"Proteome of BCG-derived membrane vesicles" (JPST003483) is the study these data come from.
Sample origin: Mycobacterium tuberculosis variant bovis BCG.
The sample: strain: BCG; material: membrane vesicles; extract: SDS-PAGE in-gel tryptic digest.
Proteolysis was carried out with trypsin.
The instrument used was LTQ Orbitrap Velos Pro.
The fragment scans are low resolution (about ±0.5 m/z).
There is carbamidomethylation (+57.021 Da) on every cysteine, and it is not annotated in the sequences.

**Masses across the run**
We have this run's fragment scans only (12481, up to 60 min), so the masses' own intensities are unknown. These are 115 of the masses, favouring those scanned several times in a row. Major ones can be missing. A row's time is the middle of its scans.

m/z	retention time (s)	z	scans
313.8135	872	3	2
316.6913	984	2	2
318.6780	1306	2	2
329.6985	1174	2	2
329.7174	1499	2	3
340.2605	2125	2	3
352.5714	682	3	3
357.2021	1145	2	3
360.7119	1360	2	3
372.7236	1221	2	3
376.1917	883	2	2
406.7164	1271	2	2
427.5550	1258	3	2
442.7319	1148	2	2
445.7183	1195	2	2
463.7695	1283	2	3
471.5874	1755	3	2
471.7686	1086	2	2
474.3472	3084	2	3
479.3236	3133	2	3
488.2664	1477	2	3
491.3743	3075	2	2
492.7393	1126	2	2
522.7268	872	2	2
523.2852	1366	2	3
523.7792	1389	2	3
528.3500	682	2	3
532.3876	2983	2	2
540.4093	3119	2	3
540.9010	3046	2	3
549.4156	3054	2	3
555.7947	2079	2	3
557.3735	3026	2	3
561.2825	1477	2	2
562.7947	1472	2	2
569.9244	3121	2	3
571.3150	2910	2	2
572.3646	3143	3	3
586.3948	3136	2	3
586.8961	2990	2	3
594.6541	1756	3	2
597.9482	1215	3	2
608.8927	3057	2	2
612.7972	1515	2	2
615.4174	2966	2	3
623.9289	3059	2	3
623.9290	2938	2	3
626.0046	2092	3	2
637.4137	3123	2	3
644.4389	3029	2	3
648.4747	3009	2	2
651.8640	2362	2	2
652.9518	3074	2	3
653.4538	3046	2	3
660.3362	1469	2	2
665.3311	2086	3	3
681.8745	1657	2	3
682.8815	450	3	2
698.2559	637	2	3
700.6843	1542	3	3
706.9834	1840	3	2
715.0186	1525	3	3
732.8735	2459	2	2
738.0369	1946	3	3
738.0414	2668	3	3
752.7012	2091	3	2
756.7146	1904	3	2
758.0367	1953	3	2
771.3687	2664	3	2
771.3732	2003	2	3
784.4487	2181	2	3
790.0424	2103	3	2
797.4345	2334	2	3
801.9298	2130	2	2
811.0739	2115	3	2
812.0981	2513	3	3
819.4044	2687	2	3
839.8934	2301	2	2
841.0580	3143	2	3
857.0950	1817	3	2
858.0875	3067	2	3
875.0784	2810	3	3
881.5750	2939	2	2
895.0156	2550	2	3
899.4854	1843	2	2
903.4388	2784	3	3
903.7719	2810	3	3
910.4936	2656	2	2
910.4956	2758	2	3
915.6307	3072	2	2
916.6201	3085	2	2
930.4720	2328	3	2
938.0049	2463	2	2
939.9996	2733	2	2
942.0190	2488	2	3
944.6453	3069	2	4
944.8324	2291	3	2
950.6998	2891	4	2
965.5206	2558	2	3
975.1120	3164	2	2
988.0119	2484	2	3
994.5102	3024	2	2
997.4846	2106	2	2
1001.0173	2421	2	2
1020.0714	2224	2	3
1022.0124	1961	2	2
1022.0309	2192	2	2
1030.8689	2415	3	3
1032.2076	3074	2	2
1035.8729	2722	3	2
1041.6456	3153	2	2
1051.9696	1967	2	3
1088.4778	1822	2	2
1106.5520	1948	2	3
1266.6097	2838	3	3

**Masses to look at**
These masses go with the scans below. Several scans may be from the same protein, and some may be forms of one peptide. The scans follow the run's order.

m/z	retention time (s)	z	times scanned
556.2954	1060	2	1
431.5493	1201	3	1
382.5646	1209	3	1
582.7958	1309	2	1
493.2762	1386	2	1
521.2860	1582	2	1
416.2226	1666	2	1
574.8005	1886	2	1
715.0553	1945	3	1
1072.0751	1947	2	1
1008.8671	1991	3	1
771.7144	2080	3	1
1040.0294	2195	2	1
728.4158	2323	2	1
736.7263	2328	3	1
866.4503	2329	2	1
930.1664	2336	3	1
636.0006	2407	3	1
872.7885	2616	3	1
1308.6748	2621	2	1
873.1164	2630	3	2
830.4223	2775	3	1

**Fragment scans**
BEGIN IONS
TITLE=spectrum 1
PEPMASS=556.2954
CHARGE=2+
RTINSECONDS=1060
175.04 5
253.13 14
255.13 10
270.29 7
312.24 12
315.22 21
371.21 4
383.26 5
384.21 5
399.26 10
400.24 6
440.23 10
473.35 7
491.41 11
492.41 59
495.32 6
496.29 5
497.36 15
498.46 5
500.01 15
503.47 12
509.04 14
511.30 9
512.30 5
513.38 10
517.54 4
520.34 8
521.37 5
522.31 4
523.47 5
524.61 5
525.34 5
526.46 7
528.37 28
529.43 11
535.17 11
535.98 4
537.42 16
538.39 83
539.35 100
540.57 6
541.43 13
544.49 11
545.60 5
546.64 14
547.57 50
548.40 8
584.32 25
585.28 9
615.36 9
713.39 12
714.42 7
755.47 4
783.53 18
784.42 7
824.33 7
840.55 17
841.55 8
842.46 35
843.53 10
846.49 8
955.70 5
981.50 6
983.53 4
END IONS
Rank 1: IREESPAGPR [secure, 99%]
Protein: Uncharacterized protein ORF4 (ORF4, Q9XB10)
Fragment assignments:
y(1) 175.04
b(2)-NH3 253.13
y(2)-NH3 255.13
b(2) 270.29
y(3)-NH3 312.24
a(3) 371.21
y(4)-NH3 383.26
b(3) 399.26
y(4) 400.24
y(5) 497.36
y(5)+i 498.46
y(9)^2 500.01
b(4)-NH3 511.30
b(4) 528.37
b(4)+i 529.43
parent-H2O^2 547.57
y(6) 584.32
y(6)+i 585.28
b(5) 615.36
y(7) 713.39
y(7)+i 714.42
a(7) 755.47
b(7) 783.53
b(7)+i 784.42
b(8) 840.55
b(8)+i 841.55
y(8) 842.46
y(8)+i 843.53
y(9)-NH3 981.50

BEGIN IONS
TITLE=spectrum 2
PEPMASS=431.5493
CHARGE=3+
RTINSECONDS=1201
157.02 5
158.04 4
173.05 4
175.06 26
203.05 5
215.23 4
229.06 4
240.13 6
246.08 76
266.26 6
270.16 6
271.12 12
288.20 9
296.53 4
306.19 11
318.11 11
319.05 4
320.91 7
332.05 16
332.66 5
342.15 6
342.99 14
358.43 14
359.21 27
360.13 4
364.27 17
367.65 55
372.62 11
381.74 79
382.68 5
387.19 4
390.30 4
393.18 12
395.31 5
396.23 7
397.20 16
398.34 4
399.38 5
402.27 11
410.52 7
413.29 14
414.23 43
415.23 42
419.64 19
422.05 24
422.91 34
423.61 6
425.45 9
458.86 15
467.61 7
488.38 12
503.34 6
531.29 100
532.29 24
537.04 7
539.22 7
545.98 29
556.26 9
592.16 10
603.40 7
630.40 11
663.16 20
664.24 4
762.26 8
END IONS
Rank 1: SDDHHAVTAALR [secure, 99%]
Protein: Uncharacterized protein ORF4 (ORF4, Q9XB10)
Fragment assignments:
y(1) 175.06
b(2) 203.05
y(2)-H2O 270.16
y(2)-NH3 271.12
y(2) 288.20
b(5)^2 296.53
b(3) 318.11
b(6)^2 332.05
y(3) 359.21
y(3)+i 360.13
y(10)^3 364.27
b(7)-H2O^2 372.62
b(7)^2 381.74
y(8)^2 419.64
b(9)-H2O^2 458.86
y(9)^2 488.38
b(10)^2 503.34
y(5) 531.29
y(5)+i 532.29
y(10)^2 545.98
b(5) 592.16
y(11)^2 603.40
y(6) 630.40
b(6) 663.16
b(6)+i 664.24
b(7) 762.26

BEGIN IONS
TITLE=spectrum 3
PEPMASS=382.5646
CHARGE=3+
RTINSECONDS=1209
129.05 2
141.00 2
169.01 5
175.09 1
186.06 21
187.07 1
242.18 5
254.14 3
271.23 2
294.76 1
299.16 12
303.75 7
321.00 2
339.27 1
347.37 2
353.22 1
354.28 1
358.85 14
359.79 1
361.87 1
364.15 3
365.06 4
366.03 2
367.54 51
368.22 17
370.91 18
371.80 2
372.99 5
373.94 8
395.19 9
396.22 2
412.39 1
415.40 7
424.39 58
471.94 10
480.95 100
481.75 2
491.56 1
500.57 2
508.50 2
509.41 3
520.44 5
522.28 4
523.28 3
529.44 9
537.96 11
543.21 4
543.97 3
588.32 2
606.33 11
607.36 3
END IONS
Rank 1: ANLLKPPQHK [secure, 99%]
Protein: Uncharacterized protein ORF4 (ORF4, Q9XB10)
Fragment assignments:
y(1)-H2O 129.05
b(2)-NH3 169.01
b(2) 186.06
b(3) 299.16
y(5)^2 303.75
y(6)^2 or b(7)^2 367.54
b(4)-NH3 or y(3)-NH3 395.19
y(7)^2 424.39
y(8)^2 480.95
y(4) 509.41
y(9)^2 537.96
y(5) 606.33
y(5)+i 607.36

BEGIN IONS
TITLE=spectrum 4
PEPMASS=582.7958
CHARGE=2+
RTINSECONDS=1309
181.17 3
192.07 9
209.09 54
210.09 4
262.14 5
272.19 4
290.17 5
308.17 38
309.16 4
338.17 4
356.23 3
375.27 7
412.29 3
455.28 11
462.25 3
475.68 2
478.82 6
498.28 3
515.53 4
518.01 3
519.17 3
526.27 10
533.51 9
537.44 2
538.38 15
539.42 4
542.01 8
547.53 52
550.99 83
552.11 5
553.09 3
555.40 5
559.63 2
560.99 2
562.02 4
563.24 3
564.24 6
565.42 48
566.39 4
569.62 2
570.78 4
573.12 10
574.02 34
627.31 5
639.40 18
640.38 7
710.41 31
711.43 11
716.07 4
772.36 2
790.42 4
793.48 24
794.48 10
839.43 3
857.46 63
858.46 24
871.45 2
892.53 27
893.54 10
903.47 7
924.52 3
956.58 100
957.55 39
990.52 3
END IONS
Rank 1: AHVM(+15.99)ATYLSR [secure, 99%]
Protein: Probable arabinosyltransferase B (embB, P9WNL7)
Fragment assignments:
a(2) 181.17
b(2)-NH3 192.07
b(2) 209.09
y(2) 262.14
b(3)-H2O 290.17
b(3) 308.17
y(3) 375.27
b(4) 455.28
y(8)^2 478.82
a(5) 498.28
b(5) 526.27
y(4) 538.38
y(4)+i 539.42
y(9)^2 547.53
parent-H2O^2 574.02
b(6) 627.31
y(5) 639.40
y(5)+i 640.38
y(6) 710.41
y(6)+i 711.43
b(7)-H2O 772.36
b(7) 790.42
y(7)-H2O 839.43
y(7) 857.46
y(7)+i 858.46
b(8) 903.47
y(8) 956.58
y(8)+i 957.55
b(9) 990.52

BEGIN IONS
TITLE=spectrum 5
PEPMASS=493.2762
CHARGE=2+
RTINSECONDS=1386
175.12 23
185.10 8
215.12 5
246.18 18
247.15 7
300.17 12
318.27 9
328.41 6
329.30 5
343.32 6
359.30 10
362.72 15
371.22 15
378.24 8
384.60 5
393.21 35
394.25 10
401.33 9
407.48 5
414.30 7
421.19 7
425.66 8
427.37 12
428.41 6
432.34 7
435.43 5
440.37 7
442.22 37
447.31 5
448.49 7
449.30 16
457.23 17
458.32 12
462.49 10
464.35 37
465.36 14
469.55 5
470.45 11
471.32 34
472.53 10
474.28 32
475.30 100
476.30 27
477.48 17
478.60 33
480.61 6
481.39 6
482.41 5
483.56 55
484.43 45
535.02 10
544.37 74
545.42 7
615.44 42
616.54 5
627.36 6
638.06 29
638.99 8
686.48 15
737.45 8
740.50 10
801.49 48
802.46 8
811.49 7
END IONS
Rank 1: LADAAGQLAR [secure, 99%]
Protein: Uncharacterized protein ORF4 (ORF4, Q9XB10)
Fragment assignments:
y(1) 175.12
b(2) 185.10
y(2) 246.18
b(3) 300.17
a(4) 343.32
y(3) 359.30
b(4) 371.22
y(8)^2 401.33
a(5) 414.30
b(5) 442.22
b(6)-H2O 481.39
y(5) 544.37
y(5)+i 545.42
y(6) 615.44
y(6)+i 616.54
b(7) 627.36
y(7) 686.48
b(8) 740.50
y(8) 801.49
y(8)+i 802.46
b(9) 811.49

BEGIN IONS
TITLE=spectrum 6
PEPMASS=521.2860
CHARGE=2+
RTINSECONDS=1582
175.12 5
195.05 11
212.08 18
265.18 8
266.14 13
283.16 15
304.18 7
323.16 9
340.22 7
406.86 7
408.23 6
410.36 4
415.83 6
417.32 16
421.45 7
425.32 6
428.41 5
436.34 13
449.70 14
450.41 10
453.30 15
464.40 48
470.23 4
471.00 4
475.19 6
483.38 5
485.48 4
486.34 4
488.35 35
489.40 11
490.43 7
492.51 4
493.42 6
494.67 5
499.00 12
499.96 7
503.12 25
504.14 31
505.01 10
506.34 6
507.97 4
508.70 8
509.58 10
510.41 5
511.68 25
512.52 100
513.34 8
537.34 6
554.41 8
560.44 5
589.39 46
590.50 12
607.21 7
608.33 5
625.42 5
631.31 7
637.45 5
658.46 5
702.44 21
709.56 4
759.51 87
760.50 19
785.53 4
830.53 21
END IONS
Rank 1: NPAGLTAIER [secure, 99%]
Protein: Uncharacterized protein ORF4 (ORF4, Q9XB10)
Fragment assignments:
y(1) 175.12
b(2)-NH3 195.05
b(2) 212.08
b(3)-H2O 265.18
b(3)-NH3 266.14
b(3) 283.16
y(2) 304.18
b(4)-NH3 323.16
b(4) 340.22
y(8)^2 415.83
y(3) 417.32
a(5) 425.32
b(5)-NH3 436.34
b(5) 453.30
y(9)^2 464.40
y(4) 488.35
y(4)+i 489.40
parent-H2O^2 512.52
b(6)-NH3 537.34
b(6) 554.41
y(5) 589.39
y(5)+i 590.50
b(7) 625.42
y(6) 702.44
y(7) 759.51
y(7)+i 760.50
y(8) 830.53

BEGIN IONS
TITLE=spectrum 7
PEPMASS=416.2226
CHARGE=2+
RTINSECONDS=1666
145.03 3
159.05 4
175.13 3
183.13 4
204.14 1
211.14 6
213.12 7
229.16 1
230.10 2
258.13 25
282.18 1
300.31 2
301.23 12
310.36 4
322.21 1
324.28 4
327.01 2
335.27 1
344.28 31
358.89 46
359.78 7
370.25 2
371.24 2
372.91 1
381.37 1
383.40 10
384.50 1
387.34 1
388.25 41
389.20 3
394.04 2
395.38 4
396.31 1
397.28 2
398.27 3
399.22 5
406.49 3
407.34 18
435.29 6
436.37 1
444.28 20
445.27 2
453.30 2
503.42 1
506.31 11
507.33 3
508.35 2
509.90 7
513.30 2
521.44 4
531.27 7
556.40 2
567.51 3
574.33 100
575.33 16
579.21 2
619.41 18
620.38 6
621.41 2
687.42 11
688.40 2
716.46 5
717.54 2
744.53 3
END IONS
Rank 1: SGLWSPGK [secure, 99%]
Protein: Probable arabinosyltransferase B (embB, P9WNL7)
Fragment assignments:
b(2) 145.03
imm(W) 159.05
a(3) 230.10
b(3) 258.13
y(3) 301.23
y(6)^2 344.28
y(4) 388.25
y(4)+i 389.20
parent-H2O^2 407.34
b(4) 444.28
b(4)+i 445.27
b(5)-H2O 513.30
b(5) 531.27
y(5) 574.33
y(5)+i 575.33
y(6) 687.42
y(6)+i 688.40
y(7) 744.53

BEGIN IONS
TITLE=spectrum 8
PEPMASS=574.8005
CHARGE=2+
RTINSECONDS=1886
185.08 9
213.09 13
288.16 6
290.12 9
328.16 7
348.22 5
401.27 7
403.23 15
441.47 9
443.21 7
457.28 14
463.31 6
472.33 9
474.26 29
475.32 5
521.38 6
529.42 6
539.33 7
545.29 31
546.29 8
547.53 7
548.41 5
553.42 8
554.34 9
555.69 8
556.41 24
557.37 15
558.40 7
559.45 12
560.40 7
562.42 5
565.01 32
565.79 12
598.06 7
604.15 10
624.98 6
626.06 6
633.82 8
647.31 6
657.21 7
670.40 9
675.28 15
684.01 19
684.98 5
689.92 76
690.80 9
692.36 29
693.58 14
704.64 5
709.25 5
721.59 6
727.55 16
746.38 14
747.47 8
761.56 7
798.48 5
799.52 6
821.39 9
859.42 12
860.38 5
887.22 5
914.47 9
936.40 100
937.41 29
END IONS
Rank 1: IVDEFAAIDR [secure, 99%]
Protein: Uncharacterized protein ORF4 (ORF4, Q9XB10)
Fragment assignments:
a(2) 185.08
b(2) 213.09
y(2) 290.12
b(3) 328.16
y(3) 403.23
b(4) 457.28
y(4) 474.26
y(4)+i 475.32
y(5) 545.29
y(5)+i 546.29
b(5) 604.15
a(6) 647.31
b(6)-H2O 657.21
b(6) 675.28
y(6) 692.36
b(7) 746.38
b(7)+i 747.47
y(7) 821.39
b(8) 859.42
b(8)+i 860.38
y(8) 936.40
y(8)+i 937.41

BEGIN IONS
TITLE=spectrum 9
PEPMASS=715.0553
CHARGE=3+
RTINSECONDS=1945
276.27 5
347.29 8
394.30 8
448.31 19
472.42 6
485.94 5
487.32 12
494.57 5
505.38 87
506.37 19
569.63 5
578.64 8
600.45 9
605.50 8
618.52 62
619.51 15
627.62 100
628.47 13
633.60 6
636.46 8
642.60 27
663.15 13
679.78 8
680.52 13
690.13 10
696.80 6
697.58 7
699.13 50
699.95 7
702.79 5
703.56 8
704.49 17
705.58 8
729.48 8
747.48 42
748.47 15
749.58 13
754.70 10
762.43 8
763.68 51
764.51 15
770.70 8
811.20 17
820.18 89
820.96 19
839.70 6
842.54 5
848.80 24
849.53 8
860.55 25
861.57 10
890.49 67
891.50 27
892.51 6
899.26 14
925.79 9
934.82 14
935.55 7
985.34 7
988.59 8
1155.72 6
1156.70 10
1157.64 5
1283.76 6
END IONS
Rank 1: KFDTLVDAPPAQLELGTATR [secure, 99%]
Protein: Probable arabinosyltransferase B (embB, P9WNL7)
Fragment assignments:
y(3) 347.29
y(4) 448.31
y(5)-H2O 487.32
b(9)^2 494.57
y(5) 505.38
y(5)+i 506.37
b(11)^2 578.64
y(6)-H2O 600.45
b(5) 605.50
y(6) 618.52
y(6)+i 619.51
y(12)^2 627.62
b(12)^2 642.60
y(13)^2 663.15
b(13)-H2O^2 690.13
b(13)^2 699.13
b(6) 704.49
b(6)+i 705.58
y(7)-H2O 729.48
y(7) 747.48
y(7)+i 748.47
b(14)-H2O^2 754.70
b(14)^2 763.68
b(15)-H2O^2 811.20
b(15)^2 820.18
b(16)-H2O^2 839.70
y(8)-H2O 842.54
b(16)^2 848.80
y(8) 860.55
y(8)+i 861.57
b(8) 890.49
b(8)+i 891.50
b(17)^2 899.26
b(18)-H2O^2 or y(18)-H2O^2 925.79
y(18)^2 or b(18)^2 934.82
b(19)^2 985.34
y(9) 988.59
b(11) 1155.72
y(11) 1156.70
y(11)+i 1157.64
b(12) 1283.76

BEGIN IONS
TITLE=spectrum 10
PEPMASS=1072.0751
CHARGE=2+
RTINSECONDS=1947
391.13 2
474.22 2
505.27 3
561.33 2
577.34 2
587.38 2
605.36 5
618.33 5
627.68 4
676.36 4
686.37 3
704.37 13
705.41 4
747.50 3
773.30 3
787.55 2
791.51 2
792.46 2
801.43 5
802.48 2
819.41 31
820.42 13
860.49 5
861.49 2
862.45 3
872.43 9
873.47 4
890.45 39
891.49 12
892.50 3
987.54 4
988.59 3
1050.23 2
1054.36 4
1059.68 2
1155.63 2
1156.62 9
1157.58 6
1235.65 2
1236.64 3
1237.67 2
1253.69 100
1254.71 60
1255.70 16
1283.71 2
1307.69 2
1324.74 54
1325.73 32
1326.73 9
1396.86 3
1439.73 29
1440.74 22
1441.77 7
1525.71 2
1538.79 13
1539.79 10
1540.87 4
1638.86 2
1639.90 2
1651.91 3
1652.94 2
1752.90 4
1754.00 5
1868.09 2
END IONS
Same neutral mass as scan 9, in a different charge state and at about the same time. The peaks in common include that scan's b(8), b(11), b(12), y(5), y(6), y(7), y(8) and y(11).
Rank 1: KFDTLVDAPPAQLELGTATR [secure, 99%]
Protein: Probable arabinosyltransferase B (embB, P9WNL7)
Fragment assignments:
b(3) 391.13
b(4)-H2O 474.22
y(5) 505.27
a(5) 577.34
b(5)-H2O 587.38
b(5) 605.36
y(6) 618.33
a(6) 676.36
b(6)-H2O 686.37
b(6) 704.37
b(6)+i 705.41
y(7) 747.50
a(7) 791.51
b(7)-H2O 801.43
b(7) 819.41
b(7)+i 820.42
y(8) 860.49
y(8)+i 861.49
a(8) 862.45
b(8)-H2O 872.43
b(8) 890.45
b(8)+i 891.49
b(9) 987.54
b(11) 1155.63
y(11) 1156.62
y(11)+i 1157.58
y(12)-H2O 1235.65
y(12)-NH3 1236.64
y(12)-NH3+i 1237.67
y(12) 1253.69
y(12)+i 1254.71
b(12) 1283.71
y(13)-NH3 1307.69
y(13) 1324.74
y(13)+i 1325.73
b(13) 1396.86
y(14) 1439.73
y(14)+i 1440.74
b(14) 1525.71
y(15) 1538.79
y(15)+i 1539.79
b(15) 1638.86
b(15)+i 1639.90
y(16) 1651.91
y(16)+i 1652.94
y(17) 1752.90
y(17)+i 1754.00

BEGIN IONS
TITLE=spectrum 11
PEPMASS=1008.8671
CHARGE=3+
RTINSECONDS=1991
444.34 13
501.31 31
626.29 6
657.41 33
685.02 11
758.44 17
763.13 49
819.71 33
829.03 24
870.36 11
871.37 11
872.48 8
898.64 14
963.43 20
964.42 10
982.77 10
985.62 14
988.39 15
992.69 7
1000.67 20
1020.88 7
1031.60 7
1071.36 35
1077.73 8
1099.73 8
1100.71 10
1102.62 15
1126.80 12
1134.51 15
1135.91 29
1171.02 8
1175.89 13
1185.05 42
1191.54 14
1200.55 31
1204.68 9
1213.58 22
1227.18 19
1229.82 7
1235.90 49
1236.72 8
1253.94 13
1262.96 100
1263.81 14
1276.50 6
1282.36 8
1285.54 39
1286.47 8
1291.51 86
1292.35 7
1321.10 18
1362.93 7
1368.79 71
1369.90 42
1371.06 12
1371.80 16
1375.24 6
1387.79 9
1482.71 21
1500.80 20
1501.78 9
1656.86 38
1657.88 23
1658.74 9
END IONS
Rank 1: AIVTAVAEETDEGTLRPTAVELTGVGPATR [secure, 99%]
Protein: Uncharacterized protein ORF4 (ORF4, Q9XB10)
Fragment assignments:
y(4) 444.34
y(5) 501.31
b(7) 626.29
y(7) 657.41
y(14)^2 685.02
y(8) 758.44
y(15)^2 763.13
y(16)^2 819.71
b(16)^2 829.03
y(17)^2 870.36
y(18)^2 898.64
b(19)^2 or y(19)^2 963.43
b(10) 985.62
y(10) 1000.67
y(20)^2 1020.88
y(21)^2 1071.36
b(21)^2 1077.73
y(11) 1099.73
b(11) 1100.71
y(22)-H2O^2 1126.80
b(22)^2 1134.51
y(22)^2 1135.91
b(23)-H2O^2 1175.89
b(23)^2 1185.05
y(23)^2 1200.55
b(24)^2 1213.58
b(12) 1229.82
y(24)^2 1235.90
b(25)-H2O^2 1253.94
b(25)^2 1262.96
b(26)-H2O^2 1282.36
y(25)^2 1285.54
b(26)^2 1291.51
y(26)^2 1321.10
y(14) 1368.79
y(14)+i 1369.90
b(28)^2 1375.24
b(14) 1387.79
b(15) 1500.80
b(15)+i 1501.78
b(16) 1656.86
b(16)+i 1657.88

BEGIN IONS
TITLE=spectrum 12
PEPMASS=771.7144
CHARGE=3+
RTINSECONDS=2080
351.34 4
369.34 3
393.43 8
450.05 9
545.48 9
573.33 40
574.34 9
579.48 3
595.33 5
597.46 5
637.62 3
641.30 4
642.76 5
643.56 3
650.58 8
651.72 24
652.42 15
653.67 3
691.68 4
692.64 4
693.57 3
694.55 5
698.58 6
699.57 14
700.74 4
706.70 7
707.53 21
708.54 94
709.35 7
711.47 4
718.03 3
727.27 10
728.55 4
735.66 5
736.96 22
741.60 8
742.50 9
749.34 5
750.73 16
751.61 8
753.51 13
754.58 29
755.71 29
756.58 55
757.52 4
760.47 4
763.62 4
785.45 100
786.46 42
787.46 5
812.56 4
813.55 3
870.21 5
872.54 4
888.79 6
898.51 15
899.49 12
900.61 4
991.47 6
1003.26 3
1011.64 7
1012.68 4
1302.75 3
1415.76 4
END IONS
Rank 1: (+42.01)-M(+15.99)VAAAGEPLNCQRANPEVTVK [outside chance, 35%]
Protein: MprF-like domain protein Rv1619 (LysX2, O06136), if the peptide is right
Fragment assignments:
b(9)^2 450.05
y(11)^2 651.72
y(18)^3 652.42
y(12)-H2O^2 699.57
y(12)^2 708.54
b(8) 785.45
b(9) 898.51
y(12) 1415.76

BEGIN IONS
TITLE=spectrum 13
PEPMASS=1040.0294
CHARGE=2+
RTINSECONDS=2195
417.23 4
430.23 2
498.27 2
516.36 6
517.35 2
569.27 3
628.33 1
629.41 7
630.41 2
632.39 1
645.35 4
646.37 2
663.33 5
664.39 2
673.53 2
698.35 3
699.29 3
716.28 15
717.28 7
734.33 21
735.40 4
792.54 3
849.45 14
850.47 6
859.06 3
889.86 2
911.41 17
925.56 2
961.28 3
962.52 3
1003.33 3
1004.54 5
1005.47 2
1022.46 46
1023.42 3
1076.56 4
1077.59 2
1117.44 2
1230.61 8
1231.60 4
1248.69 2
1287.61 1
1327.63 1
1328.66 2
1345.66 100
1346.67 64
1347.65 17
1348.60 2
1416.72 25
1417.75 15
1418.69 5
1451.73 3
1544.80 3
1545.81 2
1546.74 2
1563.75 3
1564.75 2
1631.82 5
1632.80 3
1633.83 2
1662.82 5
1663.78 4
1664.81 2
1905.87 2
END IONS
Rank 1: SAAAFSQAPGDNIGYLVLER [secure, 99%]
Protein: Uncharacterized protein ORF4 (ORF4, Q9XB10)
Fragment assignments:
y(3) 417.23
b(5)-H2O 430.23
y(4)-H2O 498.27
y(4) 516.36
y(5) 629.41
y(5)+i 630.41
b(7)-H2O 645.35
b(7) 663.33
b(7)+i 664.39
y(12)^2 673.53
b(8)-H2O 716.28
b(8) 734.33
b(8)+i 735.40
y(6) 792.54
y(7) 849.45
y(7)+i 850.47
y(16)^2 889.86
y(8) 962.52
b(11) 1003.33
y(9) 1076.56
y(9)+i 1077.59
b(12) 1117.44
y(11) 1248.69
b(14) 1287.61
y(12)-NH3 1328.66
y(12) 1345.66
y(12)+i 1346.67
y(13) 1416.72
y(13)+i 1417.75
y(14) 1544.80
b(16) 1563.75
b(16)+i 1564.75
y(15) 1631.82
y(15)+i 1632.80
b(17) 1662.82
b(17)+i 1663.78

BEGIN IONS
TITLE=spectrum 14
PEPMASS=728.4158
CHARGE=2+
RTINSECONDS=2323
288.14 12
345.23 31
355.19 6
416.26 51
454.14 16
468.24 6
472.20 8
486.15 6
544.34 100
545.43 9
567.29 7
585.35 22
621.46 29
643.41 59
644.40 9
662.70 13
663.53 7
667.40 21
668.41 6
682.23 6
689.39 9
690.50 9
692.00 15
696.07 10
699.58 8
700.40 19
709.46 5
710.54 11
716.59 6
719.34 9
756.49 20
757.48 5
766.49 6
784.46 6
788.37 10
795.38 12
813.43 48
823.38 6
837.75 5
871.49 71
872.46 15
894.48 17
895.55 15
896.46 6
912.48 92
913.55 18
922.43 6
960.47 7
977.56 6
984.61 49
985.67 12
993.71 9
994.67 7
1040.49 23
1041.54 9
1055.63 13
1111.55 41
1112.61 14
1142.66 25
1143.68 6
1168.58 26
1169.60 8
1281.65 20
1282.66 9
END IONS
Rank 1: DVVSALDLVQAGIR [secure, 99%]
Protein: Uncharacterized protein ORF4 (ORF4, Q9XB10)
Fragment assignments:
y(2) 288.14
y(3) 345.23
y(4) 416.26
b(5)-H2O 454.14
b(5) 472.20
y(5) 544.34
y(5)+i 545.43
b(6)-H2O 567.29
b(6) 585.35
y(12)^2 621.46
y(6) 643.41
y(6)+i 644.40
b(7)-H2O 682.23
b(7) 700.40
parent-H2O^2 719.34
y(7) 756.49
y(7)+i 757.48
b(8)-H2O 795.38
b(8) 813.43
y(8) 871.49
y(8)+i 872.46
b(9)-H2O 894.48
b(9) 912.48
b(9)+i 913.55
y(9) 984.61
y(9)+i 985.67
b(10) 1040.49
b(10)+i 1041.54
y(10) 1055.63
b(11) 1111.55
b(11)+i 1112.61
y(11) 1142.66
y(11)+i 1143.68
b(12) 1168.58
b(12)+i 1169.60
b(13) 1281.65
b(13)+i 1282.66

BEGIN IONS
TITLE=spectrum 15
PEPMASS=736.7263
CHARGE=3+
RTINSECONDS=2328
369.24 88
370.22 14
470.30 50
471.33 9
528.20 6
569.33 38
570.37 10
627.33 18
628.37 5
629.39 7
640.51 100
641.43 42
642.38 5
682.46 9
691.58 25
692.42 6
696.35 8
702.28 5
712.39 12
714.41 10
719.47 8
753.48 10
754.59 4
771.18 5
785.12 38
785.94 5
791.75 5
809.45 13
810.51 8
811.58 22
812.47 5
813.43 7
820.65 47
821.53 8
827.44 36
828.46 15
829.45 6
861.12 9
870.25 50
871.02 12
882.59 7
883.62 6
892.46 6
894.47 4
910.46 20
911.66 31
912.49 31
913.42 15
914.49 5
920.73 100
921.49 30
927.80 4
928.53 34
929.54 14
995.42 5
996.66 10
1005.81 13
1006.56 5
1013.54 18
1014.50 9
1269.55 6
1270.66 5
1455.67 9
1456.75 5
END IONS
Rank 1: VVAEDLSLTPEDWIAVTPPR [secure, 99%]
Protein: Probable arabinosyltransferase B (embB, P9WNL7)
Fragment assignments:
y(3) 369.24
y(3)+i 370.22
y(4) 470.30
y(4)+i 471.33
y(5) 569.33
y(5)+i 570.37
b(6) 627.33
b(6)+i 628.37
y(6) 640.51
y(6)+i 641.43
y(12)-H2O^2 682.46
y(12)^2 691.58
b(7)-H2O 696.35
b(7) 714.41
b(13)-H2O^2 719.47
y(7) 753.48
y(7)+i 754.59
b(14)^2 785.12
b(8)-H2O 809.45
b(8)-H2O+i 810.51
b(15)-H2O^2 811.58
b(15)^2 820.65
b(8) 827.44
b(8)+i 828.46
b(16)-H2O^2 861.12
b(16)^2 870.25
b(9)-H2O 910.46
b(17)-H2O^2 911.66
b(17)^2 920.73
b(9) 928.53
b(9)+i 929.54
y(18)-H2O^2 996.66
y(18)^2 1005.81
b(12) 1269.55
b(12)+i 1270.66
b(13) 1455.67
b(13)+i 1456.75

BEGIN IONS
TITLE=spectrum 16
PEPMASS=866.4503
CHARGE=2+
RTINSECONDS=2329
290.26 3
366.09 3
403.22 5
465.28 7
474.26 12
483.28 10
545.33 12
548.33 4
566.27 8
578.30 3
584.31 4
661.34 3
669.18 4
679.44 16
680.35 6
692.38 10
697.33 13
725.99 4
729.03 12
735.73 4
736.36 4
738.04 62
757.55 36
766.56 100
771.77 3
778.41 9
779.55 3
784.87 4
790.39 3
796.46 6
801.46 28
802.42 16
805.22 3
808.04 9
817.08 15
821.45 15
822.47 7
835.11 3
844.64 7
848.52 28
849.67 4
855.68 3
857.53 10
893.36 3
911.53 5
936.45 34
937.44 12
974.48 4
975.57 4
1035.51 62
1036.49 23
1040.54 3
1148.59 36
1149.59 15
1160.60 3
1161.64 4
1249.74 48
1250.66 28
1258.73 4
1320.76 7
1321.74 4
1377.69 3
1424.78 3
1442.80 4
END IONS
Against scan 8, this peptide measures about 583.30 Da heavier. The peaks in common include that scan's y(2), y(3), y(4), y(5), y(6), y(7) and y(8). Moved by the same mass: scan 8's b(2) to 796.46 (b(9) here), b(3) to 911.53 (b(10) here), b(4) to 1040.54 (b(11) here), b(6) to 1258.73 (b(13) here), b(8) to 1442.80 (b(15) here).
Rank 1: VTGPGATIVDEFAAIDR [secure, 99%]
Protein: Uncharacterized protein ORF4 (ORF4, Q9XB10)
Fragment assignments:
y(2) 290.26
y(3) 403.22
b(6)-H2O 465.28
y(4) 474.26
b(6) 483.28
y(5) 545.33
b(7)-H2O 566.27
b(7) 584.31
b(8)-H2O 679.44
b(8)-H2O+i 680.35
y(6) 692.38
b(8) 697.33
y(14)-H2O^2 729.03
y(14)^2 738.04
y(15)-H2O^2 757.55
y(15)^2 766.56
b(9)-H2O 778.41
b(9)-H2O+i 779.55
b(9) 796.46
y(16)-H2O^2 808.04
y(16)^2 817.08
y(7) 821.45
y(7)+i 822.47
parent-H2O^2 857.53
b(10) 911.53
y(8) 936.45
y(8)+i 937.44
y(9) 1035.51
y(9)+i 1036.49
b(11) 1040.54
y(10) 1148.59
y(10)+i 1149.59
y(11) 1249.74
y(11)+i 1250.66
b(13) 1258.73
y(12) 1320.76
y(12)+i 1321.74
y(13) 1377.69
b(15)-H2O 1424.78
b(15) 1442.80

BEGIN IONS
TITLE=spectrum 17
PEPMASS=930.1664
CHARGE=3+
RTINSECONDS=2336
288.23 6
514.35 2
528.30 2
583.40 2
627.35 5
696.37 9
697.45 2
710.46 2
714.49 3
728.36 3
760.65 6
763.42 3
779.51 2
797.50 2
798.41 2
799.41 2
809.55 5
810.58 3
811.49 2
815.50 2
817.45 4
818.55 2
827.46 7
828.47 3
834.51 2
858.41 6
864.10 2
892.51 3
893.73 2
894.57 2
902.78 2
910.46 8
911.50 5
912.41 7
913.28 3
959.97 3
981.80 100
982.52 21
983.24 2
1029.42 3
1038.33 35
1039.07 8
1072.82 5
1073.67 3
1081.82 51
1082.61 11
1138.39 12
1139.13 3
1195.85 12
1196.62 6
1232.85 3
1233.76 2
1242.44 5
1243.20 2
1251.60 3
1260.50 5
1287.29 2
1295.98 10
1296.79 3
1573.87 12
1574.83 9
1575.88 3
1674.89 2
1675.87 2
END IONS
Compared with scan 15, the neutral mass is about 580.32 Da heavier. The peaks in common include scan 15's b(6), b(7) and b(8). Shifted by that mass, divided by the ion's charge: scan 15's y(12)^2 to 981.80 (y(17)^2 here), y(18)^2 to 1295.98 (y(23)^2 here).
Rank 1: VVAEDLSLTPEDWIAVTPPRVPDLR [probable, 90%]
Protein: Probable arabinosyltransferase B (embB, P9WNL7)
Fragment assignments:
y(2) 288.23
b(5) 514.35
b(6) 627.35
b(7)-H2O 696.37
b(7)-H2O+i 697.45
b(7) 714.49
b(13)^2 728.36
y(13)^2 760.65
b(8) 827.46
b(8)+i 828.47
b(9)-H2O 910.46
b(9)-H2O+i 911.50
b(18)-H2O^2 959.97
y(17)^2 981.80
y(18)^2 1038.33
y(19)^2 1081.82
y(20)^2 1138.39
y(21)^2 1195.85
y(22)^2 1260.50
y(23)^2 1295.98

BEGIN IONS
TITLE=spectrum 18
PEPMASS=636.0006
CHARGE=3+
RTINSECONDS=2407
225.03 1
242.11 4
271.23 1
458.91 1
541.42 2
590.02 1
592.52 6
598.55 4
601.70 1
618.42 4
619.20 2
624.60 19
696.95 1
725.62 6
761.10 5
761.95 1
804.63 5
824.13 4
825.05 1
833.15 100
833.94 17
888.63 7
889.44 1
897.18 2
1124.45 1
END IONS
Rank 1: LQGSAGDVFDIFDPLRR [secure, 99%]
Protein: Uncharacterized protein ORF4 (ORF4, Q9XB10)
Fragment assignments:
b(2) 242.11
y(4) 541.42
y(16)^3 598.55
y(12)^2 725.62
y(13)^2 761.10
y(14)^2 804.63
y(15)-H2O^2 824.13
y(15)^2 833.15
y(16)^2 897.18

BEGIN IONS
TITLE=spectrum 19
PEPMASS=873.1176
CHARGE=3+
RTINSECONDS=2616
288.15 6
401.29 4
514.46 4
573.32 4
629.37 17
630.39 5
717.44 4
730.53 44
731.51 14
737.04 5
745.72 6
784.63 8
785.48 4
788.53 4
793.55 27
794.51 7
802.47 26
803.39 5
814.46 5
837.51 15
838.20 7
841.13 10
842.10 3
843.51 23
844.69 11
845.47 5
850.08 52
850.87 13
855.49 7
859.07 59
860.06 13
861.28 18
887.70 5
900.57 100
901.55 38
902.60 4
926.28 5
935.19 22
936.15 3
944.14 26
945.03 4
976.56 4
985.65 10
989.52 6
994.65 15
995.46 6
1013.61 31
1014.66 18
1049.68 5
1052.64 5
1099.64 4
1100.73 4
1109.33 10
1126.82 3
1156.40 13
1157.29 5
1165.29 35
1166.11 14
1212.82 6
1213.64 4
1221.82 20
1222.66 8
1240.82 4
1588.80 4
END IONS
Rank 1: KLDTDTWEDGTNGGLLGITDLLLR isolated at M+1 [uncertain, 55%]; else KLDTDTWEDGTN(+0.98)GGLLGITDLLLR [outside chance, 30%]
Protein: Probable arabinosyltransferase B (embB, P9WNL7)
Fragment assignments, assuming the first:
y(2) 288.15
y(3) 401.29
y(4) 514.46
b(5) 573.32
y(5) 629.37
y(5)+i 630.39
b(13)^2 717.44
y(6) 730.53
y(6)+i 731.51
b(14)^2 745.72
b(15)-H2O^2 793.55
b(15)^2 802.47
y(16)^2 814.46
y(7) 843.51
y(7)+i 844.69
b(16)-H2O^2 850.08
b(16)^2 859.07
b(17)^2 887.70
y(8) 900.57
y(8)+i 901.55
b(18)-H2O^2 935.19
b(18)^2 944.14
b(19)-H2O^2 985.65
b(8) 989.52
b(19)^2 994.65
y(9) 1013.61
y(9)+i 1014.66
b(21)-H2O^2 1099.64
y(10) 1126.82
b(22)-H2O^2 or b(22)-NH3^2 1156.40
b(22)^2 1165.29
b(23)^2 1221.82
y(12) 1240.82

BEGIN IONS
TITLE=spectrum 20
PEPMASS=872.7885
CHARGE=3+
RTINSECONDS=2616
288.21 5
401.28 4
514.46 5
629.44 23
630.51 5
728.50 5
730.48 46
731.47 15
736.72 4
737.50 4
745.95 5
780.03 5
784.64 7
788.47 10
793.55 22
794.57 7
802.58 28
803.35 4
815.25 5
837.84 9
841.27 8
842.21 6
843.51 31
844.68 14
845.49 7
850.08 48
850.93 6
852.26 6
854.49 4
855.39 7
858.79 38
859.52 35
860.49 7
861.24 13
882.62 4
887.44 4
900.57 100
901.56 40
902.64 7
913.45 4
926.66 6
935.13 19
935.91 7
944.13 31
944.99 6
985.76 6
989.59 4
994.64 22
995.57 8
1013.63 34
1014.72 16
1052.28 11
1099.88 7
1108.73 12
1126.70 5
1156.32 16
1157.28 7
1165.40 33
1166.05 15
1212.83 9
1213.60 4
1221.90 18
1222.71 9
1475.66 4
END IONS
Rank 1: KLDTDTWEDGTNGGLLGITDLLLR [secure, 99%]
Protein: Probable arabinosyltransferase B (embB, P9WNL7)
Fragment assignments:
y(2) 288.21
y(3) 401.28
y(4) 514.46
y(5) 629.44
y(5)+i 630.51
y(14)^2 728.50
y(6) 730.48
y(6)+i 731.47
b(14)^2 745.95
b(15)-H2O^2 793.55
b(15)^2 802.58
y(7) 843.51
y(7)+i 844.68
b(16)-H2O^2 850.08
b(16)^2 858.79
y(8)-H2O 882.62
b(17)^2 887.44
y(8) 900.57
y(8)+i 901.56
b(18)-H2O^2 935.13
b(18)^2 944.13
b(8) 989.59
b(19)^2 994.64
y(9) 1013.63
y(9)+i 1014.72
b(20)^2 1052.28
b(21)^2 or y(10)-H2O 1108.73
y(10) 1126.70
b(22)-H2O^2 1156.32
b(22)^2 1165.40
b(23)-H2O^2 1212.83
b(23)^2 1221.90

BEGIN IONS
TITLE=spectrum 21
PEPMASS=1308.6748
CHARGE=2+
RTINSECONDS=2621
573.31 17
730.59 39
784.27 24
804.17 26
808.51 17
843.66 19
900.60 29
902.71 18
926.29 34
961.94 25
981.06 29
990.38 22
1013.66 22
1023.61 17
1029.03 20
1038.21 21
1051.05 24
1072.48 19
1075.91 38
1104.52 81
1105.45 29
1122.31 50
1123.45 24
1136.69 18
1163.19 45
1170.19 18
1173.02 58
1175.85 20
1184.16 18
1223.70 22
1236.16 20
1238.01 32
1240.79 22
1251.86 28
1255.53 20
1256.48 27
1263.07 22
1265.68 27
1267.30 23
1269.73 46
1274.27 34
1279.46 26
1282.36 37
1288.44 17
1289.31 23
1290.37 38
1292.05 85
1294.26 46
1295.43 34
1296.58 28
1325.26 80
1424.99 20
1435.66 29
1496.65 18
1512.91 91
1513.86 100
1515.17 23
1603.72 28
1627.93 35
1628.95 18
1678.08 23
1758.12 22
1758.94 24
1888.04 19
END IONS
Same neutral mass as scan 20, at another charge and at about the same time. The peaks in common include scan 20's y(6), y(7), y(8) and y(9).
Rank 1: KLDTDTWEDGTNGGLLGITDLLLR [probable, 90%]
Protein: Probable arabinosyltransferase B (embB, P9WNL7)
Fragment assignments:
b(5) 573.31
y(6) 730.59
y(7) 843.66
y(8) 900.60
y(9) 1013.66
b(9) 1104.52
b(9)+i 1105.45
y(12) 1240.79
y(15) 1512.91
y(15)+i 1513.86
b(15) 1603.72
y(16) 1627.93
y(16)+i 1628.95

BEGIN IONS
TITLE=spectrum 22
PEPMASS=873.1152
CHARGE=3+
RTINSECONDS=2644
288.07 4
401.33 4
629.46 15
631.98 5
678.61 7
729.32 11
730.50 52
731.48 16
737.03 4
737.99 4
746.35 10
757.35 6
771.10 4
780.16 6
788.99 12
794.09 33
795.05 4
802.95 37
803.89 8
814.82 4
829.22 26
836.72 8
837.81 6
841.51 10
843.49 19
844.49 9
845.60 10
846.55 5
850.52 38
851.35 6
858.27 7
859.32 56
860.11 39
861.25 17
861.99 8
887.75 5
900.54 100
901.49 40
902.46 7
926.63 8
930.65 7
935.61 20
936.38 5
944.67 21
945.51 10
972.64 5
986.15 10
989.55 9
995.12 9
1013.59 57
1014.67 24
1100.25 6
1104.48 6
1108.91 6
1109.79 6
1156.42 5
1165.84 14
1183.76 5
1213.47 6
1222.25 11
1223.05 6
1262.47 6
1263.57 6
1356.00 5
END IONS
Relative to scan 20, the neutral mass is about 0.98 Da heavier. Recurring here: scan 20's b(23)^2, y(2), y(3), y(5), y(6), y(7), y(8) and y(9).
Rank 1: KLDTDTWEDGTN(+0.98)GGLLGITDLLLR [probable, 95%]
Protein: Probable arabinosyltransferase B (embB, P9WNL7)
Fragment assignments:
y(2) 288.07
y(3) 401.33
y(5) 629.46
b(11)^2 631.98
y(13)^2 678.61
y(14)^2 729.32
y(6) 730.50
y(6)+i 731.48
b(14)^2 746.35
y(15)^2 757.35
b(15)-H2O^2 794.09
b(15)^2 802.95
y(7) 843.49
y(7)+i 844.49
b(16)-H2O^2 850.52
b(16)^2 859.32
y(8) 900.54
y(8)+i 901.49
b(18)-H2O^2 935.61
b(18)^2 944.67
y(18)^2 972.64
b(19)-H2O^2 986.15
b(8) 989.55
b(19)^2 995.12
y(9) 1013.59
y(9)+i 1014.67
b(9) 1104.48
b(21)^2 1108.91
b(22)^2 1165.84
y(11) 1183.76
b(23)^2 1222.25
b(11) 1262.47
b(11)+i 1263.57

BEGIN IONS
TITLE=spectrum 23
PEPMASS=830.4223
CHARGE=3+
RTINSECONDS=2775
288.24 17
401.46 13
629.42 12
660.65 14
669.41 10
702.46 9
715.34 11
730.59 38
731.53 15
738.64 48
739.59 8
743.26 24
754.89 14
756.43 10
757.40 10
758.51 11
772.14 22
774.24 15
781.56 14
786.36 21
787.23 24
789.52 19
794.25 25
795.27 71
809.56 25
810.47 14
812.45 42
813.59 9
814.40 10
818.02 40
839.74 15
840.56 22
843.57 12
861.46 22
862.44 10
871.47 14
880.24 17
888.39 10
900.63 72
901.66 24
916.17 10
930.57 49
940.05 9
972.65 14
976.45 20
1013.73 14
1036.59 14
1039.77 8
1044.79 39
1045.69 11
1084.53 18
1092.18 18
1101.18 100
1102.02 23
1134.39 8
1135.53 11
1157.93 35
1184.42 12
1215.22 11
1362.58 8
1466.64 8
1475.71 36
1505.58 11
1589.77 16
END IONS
Relative to scan 22, the neutral mass is about 128.08 Da lighter. Recurring here: that scan's y(3), y(5), y(6), y(7), y(8), y(9), y(15)^2 and y(18)^2. Moved by the same mass, divided by the ion's charge: that scan's b(8) to 861.46 (b(7) here), b(9) to 976.45 (b(8) here), b(11) to 1134.39 (b(10) here), b(15)^2 to 738.64 (b(14)^2 here), b(16)^2 to 795.27 (b(15)^2 here).
Rank 1: LDTDTWEDGTN(+0.98)GGLLGITDLLLR [favoured, 80%]; else LDTDTWEDGTNGGLLGITDLLLR isolated at M+1 [outside chance, 5%]
Protein: Probable arabinosyltransferase B (embB, P9WNL7)
Fragment assignments, assuming the first:
y(2) 288.24
y(3) 401.46
y(5) 629.42
y(6) 730.59
y(6)+i 731.53
b(14)^2 738.64
y(15)^2 757.40
b(15)^2 795.27
y(7) 843.57
b(7) 861.46
b(7)+i 862.44
y(8) 900.63
y(8)+i 901.66
y(18)^2 972.65
b(8) 976.45
y(9) 1013.73
b(20)^2 1044.79
b(10) 1134.39
b(22)^2 1157.93
b(15) 1589.77

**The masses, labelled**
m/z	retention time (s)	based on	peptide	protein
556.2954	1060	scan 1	IREESPAGPR	ORF4
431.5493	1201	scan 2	SDDHHAVTAALR	ORF4
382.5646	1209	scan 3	ANLLKPPQHK	ORF4
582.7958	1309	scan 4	AHVM(+15.99)ATYLSR	embB
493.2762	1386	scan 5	LADAAGQLAR	ORF4
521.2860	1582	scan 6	NPAGLTAIER	ORF4
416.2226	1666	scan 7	SGLWSPGK	embB
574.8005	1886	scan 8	IVDEFAAIDR	ORF4
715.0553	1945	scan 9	KFDTLVDAPPAQLELGTATR	embB
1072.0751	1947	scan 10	KFDTLVDAPPAQLELGTATR	embB
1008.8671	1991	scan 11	AIVTAVAEETDEGTLRPTAVELTGVGPATR	ORF4
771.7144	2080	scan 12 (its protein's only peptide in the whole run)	(+42.01)-M(+15.99)VAAAGEPLNCQRANPEVTVK (only a guess)	LysX2, if the peptide is right (rests on one peptide)
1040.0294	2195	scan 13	SAAAFSQAPGDNIGYLVLER	ORF4
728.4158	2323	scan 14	DVVSALDLVQAGIR	ORF4
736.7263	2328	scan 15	VVAEDLSLTPEDWIAVTPPR	embB
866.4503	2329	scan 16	VTGPGATIVDEFAAIDR	ORF4
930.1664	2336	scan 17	VVAEDLSLTPEDWIAVTPPRVPDLR	embB
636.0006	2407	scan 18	LQGSAGDVFDIFDPLRR	ORF4
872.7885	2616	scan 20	KLDTDTWEDGTNGGLLGITDLLLR	embB
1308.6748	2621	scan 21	KLDTDTWEDGTNGGLLGITDLLLR	embB
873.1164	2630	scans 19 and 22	KLDTDTWEDGTN(+0.98)GGLLGITDLLLR	embB
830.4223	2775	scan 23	LDTDTWEDGTN(+0.98)GGLLGITDLLLR (uncertain)	embB

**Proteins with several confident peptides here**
- Scans 1, 2, 3, 5, 6, 8, 11, 13, 14, 16 and 18: 11 peptides of Uncharacterized protein ORF4 (ORF4, Q9XB10). These scans cover residues 58-77, 121-132, 166-182, 347-356, 441-450, 514-527, 550-566, 600-609, 727-756 and 848-857 of its 945 residues.
- Scans 4, 7, 9, 10, 15, 17, 19, 20, 21, 22 and 23: 7 peptides of Probable arabinosyltransferase B (embB, P9WNL7). These scans cover residues 948-972, 1022-1055 and 1066-1093 of its 1098 residues.